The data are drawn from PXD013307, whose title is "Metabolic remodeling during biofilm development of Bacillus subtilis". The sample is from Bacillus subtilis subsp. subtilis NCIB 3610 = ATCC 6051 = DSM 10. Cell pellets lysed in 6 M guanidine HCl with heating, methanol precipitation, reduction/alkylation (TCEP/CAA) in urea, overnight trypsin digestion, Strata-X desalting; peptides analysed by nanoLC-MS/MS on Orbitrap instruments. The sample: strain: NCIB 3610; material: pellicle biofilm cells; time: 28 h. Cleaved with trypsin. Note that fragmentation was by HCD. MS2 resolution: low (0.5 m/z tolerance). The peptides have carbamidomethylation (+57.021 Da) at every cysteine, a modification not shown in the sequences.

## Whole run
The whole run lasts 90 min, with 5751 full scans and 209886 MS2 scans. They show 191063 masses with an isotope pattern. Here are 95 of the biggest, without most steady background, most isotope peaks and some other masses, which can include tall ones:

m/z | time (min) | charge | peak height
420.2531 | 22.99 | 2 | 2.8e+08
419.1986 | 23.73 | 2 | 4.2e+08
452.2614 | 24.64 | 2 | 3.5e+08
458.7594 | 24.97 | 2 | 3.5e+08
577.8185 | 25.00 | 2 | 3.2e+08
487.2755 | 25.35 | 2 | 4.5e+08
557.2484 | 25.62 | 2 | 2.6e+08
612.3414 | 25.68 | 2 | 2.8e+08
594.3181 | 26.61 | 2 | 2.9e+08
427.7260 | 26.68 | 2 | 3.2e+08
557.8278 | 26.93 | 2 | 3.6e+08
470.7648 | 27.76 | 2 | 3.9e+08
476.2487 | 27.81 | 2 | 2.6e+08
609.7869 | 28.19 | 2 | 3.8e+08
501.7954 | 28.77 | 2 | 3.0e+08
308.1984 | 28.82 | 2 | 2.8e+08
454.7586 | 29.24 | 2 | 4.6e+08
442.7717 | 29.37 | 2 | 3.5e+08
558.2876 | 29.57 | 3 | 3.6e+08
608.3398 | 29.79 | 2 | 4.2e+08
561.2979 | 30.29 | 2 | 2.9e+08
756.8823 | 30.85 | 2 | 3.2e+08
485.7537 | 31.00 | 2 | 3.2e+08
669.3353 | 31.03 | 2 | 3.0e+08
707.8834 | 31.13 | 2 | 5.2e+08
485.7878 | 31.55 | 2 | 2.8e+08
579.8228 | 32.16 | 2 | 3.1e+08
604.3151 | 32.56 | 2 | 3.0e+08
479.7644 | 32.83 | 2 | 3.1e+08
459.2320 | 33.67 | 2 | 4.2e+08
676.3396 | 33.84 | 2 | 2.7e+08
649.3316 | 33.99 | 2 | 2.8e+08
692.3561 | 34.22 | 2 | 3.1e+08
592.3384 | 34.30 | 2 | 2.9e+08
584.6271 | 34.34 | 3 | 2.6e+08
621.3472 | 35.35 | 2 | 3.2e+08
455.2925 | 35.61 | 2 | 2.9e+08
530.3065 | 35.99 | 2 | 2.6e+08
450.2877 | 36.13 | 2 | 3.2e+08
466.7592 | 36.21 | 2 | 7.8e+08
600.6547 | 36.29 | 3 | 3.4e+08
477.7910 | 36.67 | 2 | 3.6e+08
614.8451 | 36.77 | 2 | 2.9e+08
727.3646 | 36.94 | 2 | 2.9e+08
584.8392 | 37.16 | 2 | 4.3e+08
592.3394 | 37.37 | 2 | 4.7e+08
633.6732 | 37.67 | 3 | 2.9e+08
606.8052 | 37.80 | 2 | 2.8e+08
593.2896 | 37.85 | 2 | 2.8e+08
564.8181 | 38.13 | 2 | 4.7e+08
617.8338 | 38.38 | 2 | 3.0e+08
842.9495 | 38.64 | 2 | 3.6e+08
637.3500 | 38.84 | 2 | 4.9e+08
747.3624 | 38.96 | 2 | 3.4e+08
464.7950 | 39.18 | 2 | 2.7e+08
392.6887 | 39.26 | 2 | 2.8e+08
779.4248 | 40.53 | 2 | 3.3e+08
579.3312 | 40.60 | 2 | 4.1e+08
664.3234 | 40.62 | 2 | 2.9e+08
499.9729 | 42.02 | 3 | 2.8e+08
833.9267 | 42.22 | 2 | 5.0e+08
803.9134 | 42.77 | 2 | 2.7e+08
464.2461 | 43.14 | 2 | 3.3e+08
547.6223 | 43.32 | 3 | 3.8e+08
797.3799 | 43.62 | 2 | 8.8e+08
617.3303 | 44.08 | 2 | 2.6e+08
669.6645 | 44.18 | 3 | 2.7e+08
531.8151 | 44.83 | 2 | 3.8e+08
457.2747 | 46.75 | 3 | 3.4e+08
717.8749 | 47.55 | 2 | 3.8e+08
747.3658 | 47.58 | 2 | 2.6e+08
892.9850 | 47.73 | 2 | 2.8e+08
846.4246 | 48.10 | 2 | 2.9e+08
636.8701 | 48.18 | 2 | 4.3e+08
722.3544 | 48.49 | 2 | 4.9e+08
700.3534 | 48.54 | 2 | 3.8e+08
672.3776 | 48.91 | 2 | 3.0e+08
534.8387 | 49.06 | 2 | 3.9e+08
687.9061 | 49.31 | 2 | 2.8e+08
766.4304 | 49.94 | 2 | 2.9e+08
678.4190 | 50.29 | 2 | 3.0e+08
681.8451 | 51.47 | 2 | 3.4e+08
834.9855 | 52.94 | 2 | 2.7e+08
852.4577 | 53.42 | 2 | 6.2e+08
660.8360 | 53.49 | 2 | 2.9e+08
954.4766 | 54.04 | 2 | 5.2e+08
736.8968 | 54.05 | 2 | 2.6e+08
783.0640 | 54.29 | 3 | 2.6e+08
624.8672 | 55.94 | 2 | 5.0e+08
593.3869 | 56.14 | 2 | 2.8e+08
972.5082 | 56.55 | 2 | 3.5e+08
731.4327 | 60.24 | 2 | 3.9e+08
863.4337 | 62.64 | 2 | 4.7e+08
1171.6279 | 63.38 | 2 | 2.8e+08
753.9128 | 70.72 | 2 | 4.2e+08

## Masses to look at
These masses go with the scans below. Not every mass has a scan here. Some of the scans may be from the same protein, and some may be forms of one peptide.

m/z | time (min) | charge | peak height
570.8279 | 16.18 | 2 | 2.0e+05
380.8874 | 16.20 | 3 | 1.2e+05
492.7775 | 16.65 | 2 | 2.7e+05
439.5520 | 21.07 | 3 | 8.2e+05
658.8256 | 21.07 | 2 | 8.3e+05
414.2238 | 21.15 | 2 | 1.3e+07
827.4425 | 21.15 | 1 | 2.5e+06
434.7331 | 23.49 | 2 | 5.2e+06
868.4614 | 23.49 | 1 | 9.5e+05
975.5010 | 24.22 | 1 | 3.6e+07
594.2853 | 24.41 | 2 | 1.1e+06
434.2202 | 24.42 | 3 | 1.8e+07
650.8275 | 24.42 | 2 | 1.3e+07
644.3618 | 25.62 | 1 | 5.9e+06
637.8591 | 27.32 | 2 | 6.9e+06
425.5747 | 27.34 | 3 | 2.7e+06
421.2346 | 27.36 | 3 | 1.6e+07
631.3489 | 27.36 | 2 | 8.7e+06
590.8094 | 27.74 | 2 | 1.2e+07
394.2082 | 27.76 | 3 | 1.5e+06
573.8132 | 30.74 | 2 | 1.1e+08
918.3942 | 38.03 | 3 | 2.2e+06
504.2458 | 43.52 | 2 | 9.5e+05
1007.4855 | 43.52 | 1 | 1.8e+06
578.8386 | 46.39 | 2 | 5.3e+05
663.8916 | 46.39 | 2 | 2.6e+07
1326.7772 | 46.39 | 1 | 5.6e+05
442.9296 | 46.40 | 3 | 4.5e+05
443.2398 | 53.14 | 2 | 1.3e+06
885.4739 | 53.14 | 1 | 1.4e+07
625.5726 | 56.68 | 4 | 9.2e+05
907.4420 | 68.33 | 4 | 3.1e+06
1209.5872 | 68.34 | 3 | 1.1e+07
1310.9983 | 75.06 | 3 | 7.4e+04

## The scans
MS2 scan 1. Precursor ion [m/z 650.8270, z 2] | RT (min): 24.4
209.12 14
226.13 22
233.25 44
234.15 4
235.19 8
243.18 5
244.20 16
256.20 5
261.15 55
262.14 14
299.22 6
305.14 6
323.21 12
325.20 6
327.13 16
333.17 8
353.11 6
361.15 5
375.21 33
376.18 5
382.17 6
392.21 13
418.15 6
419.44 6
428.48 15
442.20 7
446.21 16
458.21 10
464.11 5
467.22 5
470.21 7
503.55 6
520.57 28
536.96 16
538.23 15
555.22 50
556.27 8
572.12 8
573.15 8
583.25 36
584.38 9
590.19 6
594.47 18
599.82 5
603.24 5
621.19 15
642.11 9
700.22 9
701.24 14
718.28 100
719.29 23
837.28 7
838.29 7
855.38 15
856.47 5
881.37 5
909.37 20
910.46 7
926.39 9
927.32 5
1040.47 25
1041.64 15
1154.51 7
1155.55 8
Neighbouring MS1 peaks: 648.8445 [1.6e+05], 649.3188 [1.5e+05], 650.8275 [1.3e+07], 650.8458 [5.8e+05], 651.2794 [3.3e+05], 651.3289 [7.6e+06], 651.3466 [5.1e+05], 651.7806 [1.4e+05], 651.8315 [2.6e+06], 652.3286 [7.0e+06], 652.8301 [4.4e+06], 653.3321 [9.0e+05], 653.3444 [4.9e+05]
Candidate peptides:
  LFNAHPTGAMNK (confident)
From: Succinate dehydrogenase iron-sulfur subunit (sdhB, P08066)
Identified fragments: a2 (233.25); y2-NH3 or b2-NH3 (244.20); y2 or b2 (261.15); b3 (375.21); b3 13C (376.18); y3 (392.21); a4 (418.15); y8++ (428.48); b4 (446.21); a5 (555.22); b5 (583.25); b5 13C (584.38); y11++ (594.47); y6-H2O (603.24); y6 (621.19); p-H2O++ (642.11); y7-H2O (700.22); y7-NH3 (701.24); y7 (718.28); y7 13C (719.29); y8-H2O (837.28); y8 (855.38); y8 13C (856.47); b9 or y9-NH3 (909.37); y9 (926.39); y9 13C (927.32); y10 or b10 (1040.47); b11 (1154.51)

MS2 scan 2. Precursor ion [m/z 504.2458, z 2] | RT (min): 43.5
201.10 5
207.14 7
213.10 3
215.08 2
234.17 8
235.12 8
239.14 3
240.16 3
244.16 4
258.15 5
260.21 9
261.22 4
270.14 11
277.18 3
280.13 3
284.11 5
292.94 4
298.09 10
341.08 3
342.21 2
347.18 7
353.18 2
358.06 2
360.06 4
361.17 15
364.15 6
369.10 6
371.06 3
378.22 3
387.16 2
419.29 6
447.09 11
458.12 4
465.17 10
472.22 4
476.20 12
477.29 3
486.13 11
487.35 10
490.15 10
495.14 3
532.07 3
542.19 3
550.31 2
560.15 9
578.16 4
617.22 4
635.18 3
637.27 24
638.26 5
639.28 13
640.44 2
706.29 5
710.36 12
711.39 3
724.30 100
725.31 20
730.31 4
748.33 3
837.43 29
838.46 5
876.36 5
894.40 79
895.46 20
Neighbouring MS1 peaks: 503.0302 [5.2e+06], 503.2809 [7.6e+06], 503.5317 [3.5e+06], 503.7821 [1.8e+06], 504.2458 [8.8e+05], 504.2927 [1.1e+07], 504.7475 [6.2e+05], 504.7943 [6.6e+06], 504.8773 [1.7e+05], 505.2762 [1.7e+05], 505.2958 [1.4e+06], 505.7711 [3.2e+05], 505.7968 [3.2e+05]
Candidate peptides:
  [Gln->pyro-Glu]-QWAYELSK (fairly confident)
From: Succinate dehydrogenase iron-sulfur subunit (sdhB, P08066)
Identified fragments: y2 (234.17); a2 (270.14); b2-H2O (280.13); b2 (298.09); a3 (341.08); y3 (347.18); b3 (369.10); y4 (476.20); y4 13C (477.29); y5 (639.28); y5 13C (640.44); y6 (710.36); y6 13C (711.39)

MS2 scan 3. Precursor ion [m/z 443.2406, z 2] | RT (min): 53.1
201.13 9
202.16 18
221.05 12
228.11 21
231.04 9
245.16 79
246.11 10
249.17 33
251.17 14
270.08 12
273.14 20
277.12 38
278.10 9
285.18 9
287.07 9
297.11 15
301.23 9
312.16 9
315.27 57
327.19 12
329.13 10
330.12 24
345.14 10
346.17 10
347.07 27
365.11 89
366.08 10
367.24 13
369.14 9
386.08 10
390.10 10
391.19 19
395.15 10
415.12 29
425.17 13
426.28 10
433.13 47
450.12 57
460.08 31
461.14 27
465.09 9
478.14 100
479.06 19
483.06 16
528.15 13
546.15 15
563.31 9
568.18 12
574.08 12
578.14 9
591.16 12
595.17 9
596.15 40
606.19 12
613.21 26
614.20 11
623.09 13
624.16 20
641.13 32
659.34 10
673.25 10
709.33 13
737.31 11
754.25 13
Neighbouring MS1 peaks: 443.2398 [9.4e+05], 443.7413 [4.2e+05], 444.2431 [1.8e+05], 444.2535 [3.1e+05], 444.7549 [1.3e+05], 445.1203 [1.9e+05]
Candidate peptides:
  YSNLYLL (fairly confident)
From: Carboxypeptidase 1 (ypwA, P50848)
Identified fragments: y2 (245.16); b2 (251.17); b3-H2O (347.07); b3 (365.11); b3 13C (366.08); b4-H2O (460.08); b4 (478.14); b4 13C (479.06); b5 (641.13); b6-NH3 (737.31); b6 (754.25)

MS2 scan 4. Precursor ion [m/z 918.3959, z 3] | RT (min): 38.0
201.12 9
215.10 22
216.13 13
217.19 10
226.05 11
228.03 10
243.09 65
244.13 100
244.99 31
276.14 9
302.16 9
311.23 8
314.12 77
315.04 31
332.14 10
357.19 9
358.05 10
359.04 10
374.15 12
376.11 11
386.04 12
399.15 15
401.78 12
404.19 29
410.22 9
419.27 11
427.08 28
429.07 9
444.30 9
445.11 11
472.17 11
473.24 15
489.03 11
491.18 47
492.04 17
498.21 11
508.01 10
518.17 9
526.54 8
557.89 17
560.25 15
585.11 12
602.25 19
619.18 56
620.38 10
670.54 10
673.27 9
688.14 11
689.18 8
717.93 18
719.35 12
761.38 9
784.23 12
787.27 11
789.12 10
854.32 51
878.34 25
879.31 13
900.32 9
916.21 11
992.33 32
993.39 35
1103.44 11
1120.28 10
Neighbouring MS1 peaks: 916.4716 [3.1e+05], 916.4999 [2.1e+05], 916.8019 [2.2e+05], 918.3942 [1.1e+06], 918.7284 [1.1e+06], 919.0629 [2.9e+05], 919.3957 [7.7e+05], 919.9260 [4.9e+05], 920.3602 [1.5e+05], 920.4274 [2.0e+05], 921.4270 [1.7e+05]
Candidate peptides:
  LEALMDEGGLADCGNSQNCVQSCPK (confident)
From: Succinate dehydrogenase iron-sulfur subunit (sdhB, P08066)
Identified fragments: a2 (215.10); b2 (243.09); y2 (244.13); b3 (314.12); y3 (404.19); y4 (491.18); y4 13C (492.04); y5-NH3 (602.25); y5 (619.18); y5 13C (620.38); b6 (673.27); y7 (878.34); y7 13C (879.31); y8 (992.33); y9-NH3 (1103.44)

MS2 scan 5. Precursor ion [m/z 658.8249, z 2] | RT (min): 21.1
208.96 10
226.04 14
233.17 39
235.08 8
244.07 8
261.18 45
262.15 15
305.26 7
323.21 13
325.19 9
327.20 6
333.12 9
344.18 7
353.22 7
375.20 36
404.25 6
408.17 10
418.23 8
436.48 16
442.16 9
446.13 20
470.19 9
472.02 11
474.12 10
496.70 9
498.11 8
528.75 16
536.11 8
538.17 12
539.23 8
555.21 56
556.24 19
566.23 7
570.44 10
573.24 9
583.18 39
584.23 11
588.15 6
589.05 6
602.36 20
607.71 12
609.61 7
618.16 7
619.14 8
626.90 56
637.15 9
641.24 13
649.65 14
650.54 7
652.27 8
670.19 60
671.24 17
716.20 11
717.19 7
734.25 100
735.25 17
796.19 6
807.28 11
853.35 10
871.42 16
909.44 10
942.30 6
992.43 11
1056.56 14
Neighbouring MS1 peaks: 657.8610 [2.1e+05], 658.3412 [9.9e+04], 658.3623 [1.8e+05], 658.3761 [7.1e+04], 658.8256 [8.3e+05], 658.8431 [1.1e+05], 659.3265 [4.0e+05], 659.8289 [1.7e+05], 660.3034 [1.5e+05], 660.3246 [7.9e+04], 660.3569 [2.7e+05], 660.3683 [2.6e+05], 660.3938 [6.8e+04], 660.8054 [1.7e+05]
Against scan 1, the neutral mass is about 16.00 Da heavier. Shared peaks include that scan's b3, b4 and b5. Shifted by that mass, divided by the ion's charge: scan 1's y3 to 408.17, y6 to 637.15, y7 to 734.25, y8 to 871.42, y8++ to 436.48.
Candidate peptides:
  LFNAHPTGAM[Oxidation]NK (fairly confident)
  LFNAHPTGSMNK (doubtful)
From: Succinate dehydrogenase iron-sulfur subunit (sdhB, P08066)
Identified fragments, taking the likeliest candidate: a2 (233.17); y2-NH3 or b2-NH3 (244.07); y2 or b2 (261.18); b3 (375.20); y3 (408.17); a4 (418.23); y8++ (436.48); b4 (446.13); y9++ (472.02); y10++ or b10++ (528.75); y5 (536.11); b5-NH3 (566.23); b5 (583.18); b5 13C (584.23); y11++ (602.36); y6 (637.15); p-H2O++ (649.65); a6 (652.27); y7 (734.25); y7 13C (735.25); y8-H2O (853.35); y8 (871.42); b9 (909.44); y9 (942.30); y10 or b10 (1056.56)

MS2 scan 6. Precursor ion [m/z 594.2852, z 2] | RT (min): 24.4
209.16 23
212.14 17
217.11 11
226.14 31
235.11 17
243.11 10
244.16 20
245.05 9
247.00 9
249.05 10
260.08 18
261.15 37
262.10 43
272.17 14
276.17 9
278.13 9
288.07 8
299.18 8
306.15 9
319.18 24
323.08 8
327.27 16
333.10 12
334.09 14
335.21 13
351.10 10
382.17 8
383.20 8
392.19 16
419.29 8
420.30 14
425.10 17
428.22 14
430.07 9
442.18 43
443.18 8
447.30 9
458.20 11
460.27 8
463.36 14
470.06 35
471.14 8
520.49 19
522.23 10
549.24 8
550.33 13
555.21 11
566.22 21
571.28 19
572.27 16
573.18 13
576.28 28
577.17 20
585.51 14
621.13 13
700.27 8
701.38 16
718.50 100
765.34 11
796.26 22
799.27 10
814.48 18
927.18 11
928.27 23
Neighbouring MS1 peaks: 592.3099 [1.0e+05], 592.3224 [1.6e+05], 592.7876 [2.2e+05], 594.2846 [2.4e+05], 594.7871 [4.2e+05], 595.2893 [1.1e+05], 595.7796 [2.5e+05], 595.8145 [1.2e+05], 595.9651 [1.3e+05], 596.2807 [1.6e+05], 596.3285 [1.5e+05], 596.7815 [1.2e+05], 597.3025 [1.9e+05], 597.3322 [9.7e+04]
Relative to scan 1, the neutral mass is about 113.08 Da lighter. The two peak together, so the shorter may have broken off the longer in the ion source. Recurring here: scan 1's y3, y6, y7 and y8++. Shifted by that mass: scan 1's b3 to 262.10 (b2 here), b4 to 333.10 (b3 here), b5 to 470.06 (b4 here).
Candidate peptides:
  FNAHPTGAMNK (confident)
From: Succinate dehydrogenase iron-sulfur subunit (sdhB, P08066)
Identified fragments: y2-H2O (243.11); b2-H2O or y2-NH3 (244.16); y2 (261.15); b2 (262.10); b3 (333.10); y3 (392.19); y8-H2O++ (419.29); y8++ (428.22); a4 (442.18); y4 (463.36); b4 (470.06); b4 13C (471.14); b5-H2O (549.24); b5-NH3 (550.33); p-H2O++ (585.51); y6 (621.13); y7 (718.50); b8 (796.26)

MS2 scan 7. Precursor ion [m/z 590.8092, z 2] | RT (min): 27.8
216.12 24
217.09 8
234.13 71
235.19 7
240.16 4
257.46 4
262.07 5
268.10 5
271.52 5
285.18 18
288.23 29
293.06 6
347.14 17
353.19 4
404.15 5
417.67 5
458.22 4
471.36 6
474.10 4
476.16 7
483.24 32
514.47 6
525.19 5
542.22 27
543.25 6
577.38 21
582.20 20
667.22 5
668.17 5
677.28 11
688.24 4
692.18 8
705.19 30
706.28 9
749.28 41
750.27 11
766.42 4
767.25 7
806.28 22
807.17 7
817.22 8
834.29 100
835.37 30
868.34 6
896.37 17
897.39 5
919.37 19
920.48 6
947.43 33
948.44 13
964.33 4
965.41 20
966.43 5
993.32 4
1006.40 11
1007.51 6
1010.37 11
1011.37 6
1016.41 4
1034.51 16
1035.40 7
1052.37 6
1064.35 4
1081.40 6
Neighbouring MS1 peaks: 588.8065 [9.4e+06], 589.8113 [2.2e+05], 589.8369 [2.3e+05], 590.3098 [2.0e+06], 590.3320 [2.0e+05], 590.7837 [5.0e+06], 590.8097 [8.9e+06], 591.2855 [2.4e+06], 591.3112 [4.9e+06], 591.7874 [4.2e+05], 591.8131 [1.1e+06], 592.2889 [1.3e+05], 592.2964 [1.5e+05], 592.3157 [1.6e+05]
Against scan 2, the neutral mass is about 173.13 Da heavier. Shared peaks include scan 2's y2, y3 and y4. Moved by the same mass: that scan's b3 to 542.22 (b4 here).
Candidate peptides:
  RQWAYELSK (confident)
From: Succinate dehydrogenase iron-sulfur subunit (sdhB, P08066)
Identified fragments: y2-H2O (216.12); y2 (234.13); b2-NH3 (268.10); b2 (285.18); y3 (347.14); y4-H2O (458.22); y4 (476.16); b4-NH3 (525.19); b4 (542.22); b4 13C (543.25); a5 (677.28); b5-NH3 (688.24); b5 (705.19); b5 13C (706.28); b6-NH3 (817.22); b6 (834.29); b6 13C (835.37); y7 (896.37); y7 13C (897.39); a7 (919.37); b7 (947.43); b7 13C (948.44); y8-H2O or a8 (1006.40); b8-H2O (1016.41); b8 (1034.51); b8 13C (1035.40)

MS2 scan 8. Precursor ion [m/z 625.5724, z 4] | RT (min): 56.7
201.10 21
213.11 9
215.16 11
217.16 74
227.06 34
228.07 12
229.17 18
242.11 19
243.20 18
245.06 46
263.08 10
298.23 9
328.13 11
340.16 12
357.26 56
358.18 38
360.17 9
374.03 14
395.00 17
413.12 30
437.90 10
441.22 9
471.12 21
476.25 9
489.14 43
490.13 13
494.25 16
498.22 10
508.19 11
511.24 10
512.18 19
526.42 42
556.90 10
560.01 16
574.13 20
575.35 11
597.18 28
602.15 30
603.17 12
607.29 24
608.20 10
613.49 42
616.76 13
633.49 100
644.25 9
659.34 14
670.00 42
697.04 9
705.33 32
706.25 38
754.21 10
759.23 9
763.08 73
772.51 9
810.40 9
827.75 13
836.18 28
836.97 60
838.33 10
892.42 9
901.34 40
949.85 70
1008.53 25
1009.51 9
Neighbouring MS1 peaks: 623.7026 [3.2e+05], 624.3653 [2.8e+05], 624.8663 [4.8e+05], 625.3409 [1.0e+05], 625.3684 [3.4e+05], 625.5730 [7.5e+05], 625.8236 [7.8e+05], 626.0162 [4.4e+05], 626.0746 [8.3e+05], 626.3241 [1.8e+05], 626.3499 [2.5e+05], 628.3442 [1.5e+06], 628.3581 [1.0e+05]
Candidate peptides:
  MLEDLPEFDALLERGEFHPIK (confident)
From: Carboxypeptidase 1 (ypwA, P50848)
Identified fragments: a2 (217.16); b2-H2O (227.06); y2-H2O (242.11); b2 (245.06); y3-NH3 (340.16); y3 (357.26); b3 (374.03); b4-H2O (471.12); y4-H2O (476.25); b4 (489.14); b4 13C (490.13); y4 (494.25); y9++ (556.90); b5 (602.15); b5 13C (603.17); y10++ (613.49); y16+++ (633.49); y11++ (670.00); y12++ (705.33); y13++ (763.08); y7-NH3 or b7-H2O (810.40); y15++ (901.34); y16++ (949.85)

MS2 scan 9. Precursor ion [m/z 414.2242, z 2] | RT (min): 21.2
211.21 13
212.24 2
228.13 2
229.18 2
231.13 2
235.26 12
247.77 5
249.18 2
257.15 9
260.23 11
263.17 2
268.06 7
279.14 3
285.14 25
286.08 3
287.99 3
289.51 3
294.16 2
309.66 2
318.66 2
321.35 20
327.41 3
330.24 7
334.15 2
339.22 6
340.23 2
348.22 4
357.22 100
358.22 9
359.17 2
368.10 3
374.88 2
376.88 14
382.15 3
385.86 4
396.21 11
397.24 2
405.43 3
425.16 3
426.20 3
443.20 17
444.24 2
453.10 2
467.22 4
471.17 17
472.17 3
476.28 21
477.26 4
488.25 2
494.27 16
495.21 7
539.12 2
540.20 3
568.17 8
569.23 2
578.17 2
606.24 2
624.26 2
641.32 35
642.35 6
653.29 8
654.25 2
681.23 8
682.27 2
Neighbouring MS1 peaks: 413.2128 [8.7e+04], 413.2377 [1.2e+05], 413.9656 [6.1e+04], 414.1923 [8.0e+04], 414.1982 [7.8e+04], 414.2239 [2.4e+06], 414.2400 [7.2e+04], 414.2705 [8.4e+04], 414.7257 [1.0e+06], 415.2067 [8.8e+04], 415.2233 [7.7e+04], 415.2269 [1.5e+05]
Candidate peptides:
  GEFHPIK (confident)
From: Carboxypeptidase 1 (ypwA, P50848)
Identified fragments: y2 (260.23); y5++ (321.35); y3-H2O (339.22); y3 (357.22); y3 13C (358.22); a4 (443.20); b4-H2O (453.10); b4 (471.17); b4 13C (472.17); y4-H2O (476.28); y4 (494.27); y4 13C (495.21); a5 (540.20); b5 (568.17); b5 13C (569.23); y5 (641.32); y5 13C (642.35); a6 (653.29); b6 (681.23); b6 13C (682.27)

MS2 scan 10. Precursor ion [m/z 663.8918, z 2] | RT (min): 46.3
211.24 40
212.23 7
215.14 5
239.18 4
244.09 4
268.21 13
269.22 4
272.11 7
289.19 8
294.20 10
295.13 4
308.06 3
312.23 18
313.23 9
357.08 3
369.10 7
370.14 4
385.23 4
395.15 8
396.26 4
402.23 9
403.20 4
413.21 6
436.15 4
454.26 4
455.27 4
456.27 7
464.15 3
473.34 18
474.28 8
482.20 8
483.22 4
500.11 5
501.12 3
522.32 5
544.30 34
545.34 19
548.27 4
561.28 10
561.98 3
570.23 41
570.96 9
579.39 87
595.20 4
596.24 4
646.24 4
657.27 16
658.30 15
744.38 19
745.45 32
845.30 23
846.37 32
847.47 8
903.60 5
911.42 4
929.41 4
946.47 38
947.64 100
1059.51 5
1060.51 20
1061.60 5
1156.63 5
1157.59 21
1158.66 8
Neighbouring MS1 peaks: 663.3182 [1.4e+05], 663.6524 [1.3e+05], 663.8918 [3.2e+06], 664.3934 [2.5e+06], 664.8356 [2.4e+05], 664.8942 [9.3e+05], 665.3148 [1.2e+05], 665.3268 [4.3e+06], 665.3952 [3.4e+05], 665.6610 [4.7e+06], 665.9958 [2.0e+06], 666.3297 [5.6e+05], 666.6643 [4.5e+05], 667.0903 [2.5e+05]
Candidate peptides:
  GIPLTTSIAALNR (confident)
From: Succinate dehydrogenase iron-sulfur subunit (sdhB, P08066)
Identified fragments: b3 (268.21); y2-NH3 (272.11); y2 (289.19); y3-NH3 (385.23); y3 (402.23); a5 (454.26); y4-NH3 (456.27); b5-H2O (464.15); y4 (473.34); b5 (482.20); y5 (544.30); y6 (657.27); y7 (744.38); y8 (845.30); y9-NH3 (929.41); y9 (946.47); y10 (1059.51); y11 (1156.63)

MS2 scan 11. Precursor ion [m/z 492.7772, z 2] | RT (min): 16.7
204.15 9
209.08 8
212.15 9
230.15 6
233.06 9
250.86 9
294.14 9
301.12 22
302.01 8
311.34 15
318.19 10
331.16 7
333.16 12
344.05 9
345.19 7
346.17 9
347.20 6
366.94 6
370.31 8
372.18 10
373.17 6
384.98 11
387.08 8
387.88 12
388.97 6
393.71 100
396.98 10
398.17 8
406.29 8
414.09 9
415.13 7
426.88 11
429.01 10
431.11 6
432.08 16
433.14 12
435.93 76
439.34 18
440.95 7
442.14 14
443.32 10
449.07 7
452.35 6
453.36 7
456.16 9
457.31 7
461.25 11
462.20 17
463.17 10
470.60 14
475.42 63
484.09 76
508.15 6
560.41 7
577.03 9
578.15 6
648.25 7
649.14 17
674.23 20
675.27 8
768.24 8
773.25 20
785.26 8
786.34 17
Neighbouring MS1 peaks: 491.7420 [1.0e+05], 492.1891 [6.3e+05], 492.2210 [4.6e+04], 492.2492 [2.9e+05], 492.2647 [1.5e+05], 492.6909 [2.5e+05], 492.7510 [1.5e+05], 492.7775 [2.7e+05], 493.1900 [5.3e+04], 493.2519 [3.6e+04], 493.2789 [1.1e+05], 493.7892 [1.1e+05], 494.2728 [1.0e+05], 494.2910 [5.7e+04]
Candidate peptides:
  NPVNVKGEK (confident)
From: Succinate dehydrogenase iron-sulfur subunit (sdhB, P08066)
Identified fragments: b2 (212.15); b3-NH3 (294.14); b3 (311.34); y3 (333.16); y8++ (435.93); y4 (461.25); p-H2O++ (484.09); y5 (560.41); y6 (674.23); y6 13C (675.27); y7 (773.25)

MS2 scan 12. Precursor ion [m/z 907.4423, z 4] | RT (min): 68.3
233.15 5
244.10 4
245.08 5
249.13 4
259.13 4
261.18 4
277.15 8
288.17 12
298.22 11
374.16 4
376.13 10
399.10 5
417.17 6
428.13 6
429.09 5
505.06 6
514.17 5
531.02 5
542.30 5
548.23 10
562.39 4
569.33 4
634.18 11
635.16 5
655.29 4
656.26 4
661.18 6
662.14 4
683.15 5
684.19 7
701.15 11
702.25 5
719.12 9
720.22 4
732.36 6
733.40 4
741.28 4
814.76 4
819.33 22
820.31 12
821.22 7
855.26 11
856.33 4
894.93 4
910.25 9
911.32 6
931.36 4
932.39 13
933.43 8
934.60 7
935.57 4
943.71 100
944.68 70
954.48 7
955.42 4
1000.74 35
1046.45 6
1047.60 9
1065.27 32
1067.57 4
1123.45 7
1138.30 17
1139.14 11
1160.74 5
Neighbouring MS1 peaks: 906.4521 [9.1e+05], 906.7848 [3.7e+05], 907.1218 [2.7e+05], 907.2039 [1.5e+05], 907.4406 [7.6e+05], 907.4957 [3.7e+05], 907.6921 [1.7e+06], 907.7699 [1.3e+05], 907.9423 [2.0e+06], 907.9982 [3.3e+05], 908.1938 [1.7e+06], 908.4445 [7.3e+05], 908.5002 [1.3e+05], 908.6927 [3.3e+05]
Candidate peptides:
  QDTADSTPYDEEFEIPYRPNLNVISALMEIR (fairly confident)
From: Succinate dehydrogenase iron-sulfur subunit (sdhB, P08066)
Identified fragments: b2 (244.10); y2 (288.17); y3 (417.17); b5-NH3 (514.17); b5 (531.02); y4 (548.23); b7-H2O (701.15); b7 (719.12); b7 13C (720.22); y6 (732.36); y6 13C (733.40); y7 (819.33); y7 13C (820.31); y15++ (894.93); y8 (932.39); y8 13C (933.43); y16++ (943.71); y19++ (1138.30)

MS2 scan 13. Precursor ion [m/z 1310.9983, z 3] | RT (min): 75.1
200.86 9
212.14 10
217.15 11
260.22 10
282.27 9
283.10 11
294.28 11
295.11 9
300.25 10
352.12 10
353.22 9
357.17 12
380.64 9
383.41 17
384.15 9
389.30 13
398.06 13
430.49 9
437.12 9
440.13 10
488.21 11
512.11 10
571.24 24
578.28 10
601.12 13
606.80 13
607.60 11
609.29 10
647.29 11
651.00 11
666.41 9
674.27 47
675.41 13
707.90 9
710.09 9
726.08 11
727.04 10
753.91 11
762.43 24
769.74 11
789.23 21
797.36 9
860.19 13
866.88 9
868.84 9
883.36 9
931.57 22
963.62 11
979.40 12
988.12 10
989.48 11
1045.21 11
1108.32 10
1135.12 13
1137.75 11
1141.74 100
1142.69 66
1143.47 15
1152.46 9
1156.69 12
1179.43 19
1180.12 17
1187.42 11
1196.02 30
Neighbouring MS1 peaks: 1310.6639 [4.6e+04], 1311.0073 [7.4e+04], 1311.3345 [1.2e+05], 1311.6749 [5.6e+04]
Candidate peptides: none found

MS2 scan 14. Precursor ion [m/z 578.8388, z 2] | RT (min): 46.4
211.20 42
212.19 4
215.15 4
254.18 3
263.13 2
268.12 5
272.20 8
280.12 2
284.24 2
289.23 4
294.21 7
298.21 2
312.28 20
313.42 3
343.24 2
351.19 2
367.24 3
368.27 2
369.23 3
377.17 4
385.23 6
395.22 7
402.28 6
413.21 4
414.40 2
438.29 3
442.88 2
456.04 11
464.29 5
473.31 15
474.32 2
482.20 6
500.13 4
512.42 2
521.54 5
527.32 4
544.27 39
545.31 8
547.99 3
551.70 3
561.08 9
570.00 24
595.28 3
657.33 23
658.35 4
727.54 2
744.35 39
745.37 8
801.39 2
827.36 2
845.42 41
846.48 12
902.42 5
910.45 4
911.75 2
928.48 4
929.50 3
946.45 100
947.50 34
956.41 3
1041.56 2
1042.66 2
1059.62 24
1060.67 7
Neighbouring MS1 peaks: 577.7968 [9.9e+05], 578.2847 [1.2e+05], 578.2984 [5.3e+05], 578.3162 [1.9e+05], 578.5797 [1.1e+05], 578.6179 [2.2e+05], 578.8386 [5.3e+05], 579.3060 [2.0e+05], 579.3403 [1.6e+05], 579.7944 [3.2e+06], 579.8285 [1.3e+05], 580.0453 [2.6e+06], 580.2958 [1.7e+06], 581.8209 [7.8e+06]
Against scan 10, this peptide measures about 170.11 Da lighter. The two peak together, so the shorter may have broken off the longer in the ion source. Shared peaks include that scan's y3, y4, y5, y6, y7, y8, y9 and y10. Shifted by that mass: scan 10's b5 to 312.28 (b3 here).
Candidate peptides:
  PLTTSIAALNR (confident)
From: Succinate dehydrogenase iron-sulfur subunit (sdhB, P08066)
Identified fragments: b2 (211.20); y2-NH3 (272.20); a3 (284.24); y2 (289.23); b3-H2O (294.21); b3 (312.28); b4-H2O (395.22); y3 (402.28); b4 (413.21); y4-NH3 (456.04); y4 (473.31); y4 13C (474.32); b5-H2O (482.20); b5 (500.13); y5-NH3 (527.32); y5 (544.27); y5 13C (545.31); p-H2O++ (570.00); b6-H2O (595.28); y6 (657.33); y6 13C (658.35); y7 (744.35); y7 13C (745.37); y8-H2O (827.36); y8 (845.42); y8 13C (846.48); y9-H2O (928.48); y9 (946.45); y9 13C (947.50); y10-H2O (1041.56); y10 (1059.62); y10 13C (1060.67)

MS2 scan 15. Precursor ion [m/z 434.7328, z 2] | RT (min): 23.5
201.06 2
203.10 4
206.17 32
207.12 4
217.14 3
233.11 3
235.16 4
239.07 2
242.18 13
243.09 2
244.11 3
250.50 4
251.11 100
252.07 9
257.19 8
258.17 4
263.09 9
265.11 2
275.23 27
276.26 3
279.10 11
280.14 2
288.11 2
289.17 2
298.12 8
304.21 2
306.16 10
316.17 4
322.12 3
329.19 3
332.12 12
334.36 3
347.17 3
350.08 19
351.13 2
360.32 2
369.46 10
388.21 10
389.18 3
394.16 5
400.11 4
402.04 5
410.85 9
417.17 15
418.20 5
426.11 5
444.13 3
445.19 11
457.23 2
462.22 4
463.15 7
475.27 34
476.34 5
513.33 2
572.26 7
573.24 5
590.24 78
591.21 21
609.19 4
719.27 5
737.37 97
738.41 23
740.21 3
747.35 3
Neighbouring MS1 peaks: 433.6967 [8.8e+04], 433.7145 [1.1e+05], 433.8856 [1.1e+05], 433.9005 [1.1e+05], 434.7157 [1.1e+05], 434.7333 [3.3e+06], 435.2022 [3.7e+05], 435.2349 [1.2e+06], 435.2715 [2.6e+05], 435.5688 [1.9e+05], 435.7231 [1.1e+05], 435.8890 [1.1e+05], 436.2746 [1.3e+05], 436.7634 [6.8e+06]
Candidate peptides:
  MFDSLKK (confident)
From: Succinate dehydrogenase iron-sulfur subunit (sdhB, P08066)
Identified fragments: a2 (251.11); y2-H2O (257.19); y2 (275.23); b2 (279.10); y6++ (369.46); y3 (388.21); y3 13C (389.18); b3 (394.16); y4-H2O (457.23); b4-H2O (463.15); y4 (475.27); y4 13C (476.34); y5-H2O (572.26); y5 (590.24); y5 13C (591.21); y6 (737.37); y6 13C (738.41)

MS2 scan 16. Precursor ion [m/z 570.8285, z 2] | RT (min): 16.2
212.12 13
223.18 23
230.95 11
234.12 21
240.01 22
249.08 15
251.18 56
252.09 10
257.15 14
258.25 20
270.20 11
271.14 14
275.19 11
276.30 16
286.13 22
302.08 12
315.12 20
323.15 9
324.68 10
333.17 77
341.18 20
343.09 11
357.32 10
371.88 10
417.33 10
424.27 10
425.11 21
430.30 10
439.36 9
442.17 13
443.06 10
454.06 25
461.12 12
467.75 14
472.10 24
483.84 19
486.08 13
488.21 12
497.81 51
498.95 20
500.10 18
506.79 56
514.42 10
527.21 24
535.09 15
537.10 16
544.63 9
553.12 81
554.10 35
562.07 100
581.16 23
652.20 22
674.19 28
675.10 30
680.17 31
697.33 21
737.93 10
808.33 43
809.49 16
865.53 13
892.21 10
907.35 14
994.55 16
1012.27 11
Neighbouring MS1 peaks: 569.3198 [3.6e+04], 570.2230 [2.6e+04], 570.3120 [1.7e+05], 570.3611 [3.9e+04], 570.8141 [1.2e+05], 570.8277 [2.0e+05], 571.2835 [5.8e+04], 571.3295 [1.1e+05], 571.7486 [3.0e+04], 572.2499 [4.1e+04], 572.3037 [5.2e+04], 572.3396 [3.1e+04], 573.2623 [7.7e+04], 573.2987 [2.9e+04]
Compared with scan 11, this peptide measures about 156.10 Da heavier. The peaks in common include that scan's y3, y4 and y6.
Candidate peptides:
  RNPVNVKGEK (confident)
From: Succinate dehydrogenase iron-sulfur subunit (sdhB, P08066)
Identified fragments: b2 (271.14); y3 (333.17); y4 (461.12); b9++ (497.81); p-H2O++ (562.07); b5 (581.16); y6 (674.19); b6 (680.17); b7 (808.33); b7 13C (809.49); b8 (865.53); b9 (994.55)

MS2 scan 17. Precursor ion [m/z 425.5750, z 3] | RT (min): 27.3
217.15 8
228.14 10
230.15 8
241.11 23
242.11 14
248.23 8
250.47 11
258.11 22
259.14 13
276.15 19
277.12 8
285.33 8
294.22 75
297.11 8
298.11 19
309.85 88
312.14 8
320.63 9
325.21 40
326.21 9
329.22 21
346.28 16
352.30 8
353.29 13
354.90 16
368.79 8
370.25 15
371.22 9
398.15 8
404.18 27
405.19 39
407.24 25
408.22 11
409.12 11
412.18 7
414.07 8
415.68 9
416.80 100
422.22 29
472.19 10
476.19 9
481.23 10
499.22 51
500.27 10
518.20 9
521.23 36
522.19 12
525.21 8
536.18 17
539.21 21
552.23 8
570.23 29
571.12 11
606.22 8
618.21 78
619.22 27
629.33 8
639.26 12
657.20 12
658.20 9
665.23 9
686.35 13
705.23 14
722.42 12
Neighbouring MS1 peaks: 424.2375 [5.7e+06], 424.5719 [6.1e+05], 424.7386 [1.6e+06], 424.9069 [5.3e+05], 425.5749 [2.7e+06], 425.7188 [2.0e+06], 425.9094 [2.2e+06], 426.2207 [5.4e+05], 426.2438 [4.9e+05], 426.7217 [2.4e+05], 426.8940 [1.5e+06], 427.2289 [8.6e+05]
Candidate peptides:
  KIQEASPVQFK (confident)
From: Carboxypeptidase 1 (ypwA, P50848)
Identified fragments: y2-H2O (276.15); y2 (294.22); y5++ (309.85); b6++ (329.22); b3-H2O (352.30); y6++ (353.29); b3 (370.25); y3-H2O (404.18); y3-NH3 (405.19); y3 (422.22); b4-H2O (481.23); b4 (499.22); b4 13C (500.27); y4 (521.23); y4 13C (522.19); b5 (570.23); b5 13C (571.12); y5 (618.21); y5 13C (619.22); b6 (657.20); y6 (705.23)

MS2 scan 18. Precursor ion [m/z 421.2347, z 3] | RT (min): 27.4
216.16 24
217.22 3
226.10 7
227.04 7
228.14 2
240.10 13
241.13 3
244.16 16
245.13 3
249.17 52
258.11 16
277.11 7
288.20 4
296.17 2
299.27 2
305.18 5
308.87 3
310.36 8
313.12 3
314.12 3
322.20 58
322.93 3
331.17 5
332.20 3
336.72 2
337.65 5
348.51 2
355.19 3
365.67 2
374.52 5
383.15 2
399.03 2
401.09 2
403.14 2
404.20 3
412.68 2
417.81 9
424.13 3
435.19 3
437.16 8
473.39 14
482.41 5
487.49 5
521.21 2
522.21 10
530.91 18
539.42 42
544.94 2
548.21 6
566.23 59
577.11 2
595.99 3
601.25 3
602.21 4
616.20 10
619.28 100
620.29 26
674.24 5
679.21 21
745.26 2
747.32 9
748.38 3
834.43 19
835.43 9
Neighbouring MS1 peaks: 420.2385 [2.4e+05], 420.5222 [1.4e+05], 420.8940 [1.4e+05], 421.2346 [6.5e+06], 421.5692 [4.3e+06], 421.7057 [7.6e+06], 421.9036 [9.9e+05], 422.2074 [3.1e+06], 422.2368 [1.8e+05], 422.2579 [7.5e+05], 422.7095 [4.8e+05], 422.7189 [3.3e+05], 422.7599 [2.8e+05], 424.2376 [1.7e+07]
Candidate peptides:
  AINESKPSFIR (confident)
From: Carboxypeptidase 1 (ypwA, P50848)
Identified fragments: b5-H2O++ (249.17); b5++ (258.11); y2 (288.20); y5++ (310.36); b6++ (322.20); y7++ (417.81); y3 (435.19); y8-H2O++ (473.39); y8++ (482.41); y4 (522.21); y9++ (539.42); y10++ (595.99); y5 (619.28); y5 13C (620.29); y6 (747.32); y6 13C (748.38); y7 (834.43); y7 13C (835.43)

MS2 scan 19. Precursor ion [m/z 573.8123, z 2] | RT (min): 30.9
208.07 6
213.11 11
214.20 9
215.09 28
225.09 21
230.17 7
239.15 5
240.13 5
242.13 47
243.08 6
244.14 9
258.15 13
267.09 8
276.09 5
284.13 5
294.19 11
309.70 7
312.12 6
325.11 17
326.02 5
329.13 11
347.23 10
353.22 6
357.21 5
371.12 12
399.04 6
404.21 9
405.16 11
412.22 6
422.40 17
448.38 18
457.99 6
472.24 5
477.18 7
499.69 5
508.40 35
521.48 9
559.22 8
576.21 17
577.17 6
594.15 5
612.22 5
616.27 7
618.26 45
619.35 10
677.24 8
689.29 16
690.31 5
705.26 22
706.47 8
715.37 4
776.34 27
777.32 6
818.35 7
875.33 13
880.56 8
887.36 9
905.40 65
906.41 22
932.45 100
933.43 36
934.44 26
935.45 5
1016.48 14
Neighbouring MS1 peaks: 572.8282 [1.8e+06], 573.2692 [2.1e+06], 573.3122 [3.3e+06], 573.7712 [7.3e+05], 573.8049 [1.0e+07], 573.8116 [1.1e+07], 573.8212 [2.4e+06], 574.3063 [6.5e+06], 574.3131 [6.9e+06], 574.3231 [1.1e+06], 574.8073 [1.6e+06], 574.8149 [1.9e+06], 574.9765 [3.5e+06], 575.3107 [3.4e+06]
Against scan 17, this peptide measures about 128.09 Da lighter. The peaks in common include scan 17's y2, y5, y5++ and y6. Shifted by that mass: scan 17's b3 to 242.13 (b2 here), b4 to 371.12 (b3 here).
Candidate peptides:
  IQEASPVQFK (confident)
From: Carboxypeptidase 1 (ypwA, P50848)
Identified fragments: b2-NH3 (225.09); b2 (242.13); y2-H2O (276.09); y2 (294.19); y5++ (309.70); b3 (371.12); y3-H2O (404.21); y3-NH3 (405.16); y9-H2O++ (508.40); y5 (618.26); y5 13C (619.35); y6 (705.26); y7 (776.34); y7 13C (777.32); y8-H2O (887.36); y8 (905.40); y8 13C (906.41); y9-NH3 (1016.48)

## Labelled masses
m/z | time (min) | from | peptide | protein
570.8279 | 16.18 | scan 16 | RNPVNVKGEK | sdhB
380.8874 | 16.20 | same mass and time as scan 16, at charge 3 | RNPVNVKGEK | sdhB
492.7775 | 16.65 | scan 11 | NPVNVKGEK | sdhB
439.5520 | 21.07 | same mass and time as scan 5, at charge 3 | LFNAHPTGAM[Oxidation]NK | sdhB
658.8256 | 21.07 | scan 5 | LFNAHPTGAM[Oxidation]NK | sdhB
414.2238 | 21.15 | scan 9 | GEFHPIK | ypwA
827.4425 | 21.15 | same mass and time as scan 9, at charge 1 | GEFHPIK | ypwA
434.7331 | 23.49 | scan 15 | MFDSLKK | sdhB
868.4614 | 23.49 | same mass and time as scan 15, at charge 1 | MFDSLKK | sdhB
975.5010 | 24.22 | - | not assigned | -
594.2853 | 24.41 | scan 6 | FNAHPTGAMNK | sdhB
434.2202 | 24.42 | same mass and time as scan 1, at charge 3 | LFNAHPTGAMNK | sdhB
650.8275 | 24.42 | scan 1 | LFNAHPTGAMNK | sdhB
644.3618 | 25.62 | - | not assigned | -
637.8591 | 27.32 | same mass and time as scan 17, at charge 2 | KIQEASPVQFK | ypwA
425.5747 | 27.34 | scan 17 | KIQEASPVQFK | ypwA
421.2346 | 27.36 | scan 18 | AINESKPSFIR | ypwA
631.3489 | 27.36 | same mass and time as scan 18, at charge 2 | AINESKPSFIR | ypwA
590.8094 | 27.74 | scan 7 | RQWAYELSK | sdhB
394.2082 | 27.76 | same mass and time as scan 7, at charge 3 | RQWAYELSK | sdhB
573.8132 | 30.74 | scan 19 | IQEASPVQFK | ypwA
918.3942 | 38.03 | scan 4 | LEALMDEGGLADCGNSQNCVQSCPK | sdhB
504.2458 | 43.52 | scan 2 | [Gln->pyro-Glu]-QWAYELSK | sdhB
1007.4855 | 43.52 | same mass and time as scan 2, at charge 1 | [Gln->pyro-Glu]-QWAYELSK | sdhB
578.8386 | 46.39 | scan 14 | PLTTSIAALNR | sdhB
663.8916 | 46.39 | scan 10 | GIPLTTSIAALNR | sdhB
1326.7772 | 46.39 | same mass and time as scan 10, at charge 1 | GIPLTTSIAALNR | sdhB
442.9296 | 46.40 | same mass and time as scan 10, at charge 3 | GIPLTTSIAALNR | sdhB
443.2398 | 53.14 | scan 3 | YSNLYLL | ypwA
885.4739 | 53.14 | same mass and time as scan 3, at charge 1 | YSNLYLL | ypwA
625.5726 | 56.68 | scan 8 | MLEDLPEFDALLERGEFHPIK | ypwA
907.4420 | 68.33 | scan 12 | QDTADSTPYDEEFEIPYRPNLNVISALMEIR | sdhB
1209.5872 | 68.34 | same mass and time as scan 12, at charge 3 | QDTADSTPYDEEFEIPYRPNLNVISALMEIR | sdhB
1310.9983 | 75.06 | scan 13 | not assigned | -

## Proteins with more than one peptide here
- Scans 1, 2, 4, 5, 6, 7, 10, 11, 12, 14, 15 and 16: 11 peptides of Succinate dehydrogenase iron-sulfur subunit (sdhB, P08066). These scans cover residues 14-54, 116-122, 146-154, 185-196 and 200-237 of its 253 residues.
- Scans 3, 8, 9, 17, 18 and 19: 6 peptides of Carboxypeptidase 1 (ypwA, P50848). These scans cover residues 318-328, 338-348, 434-454 and 495-501 of its 501 residues.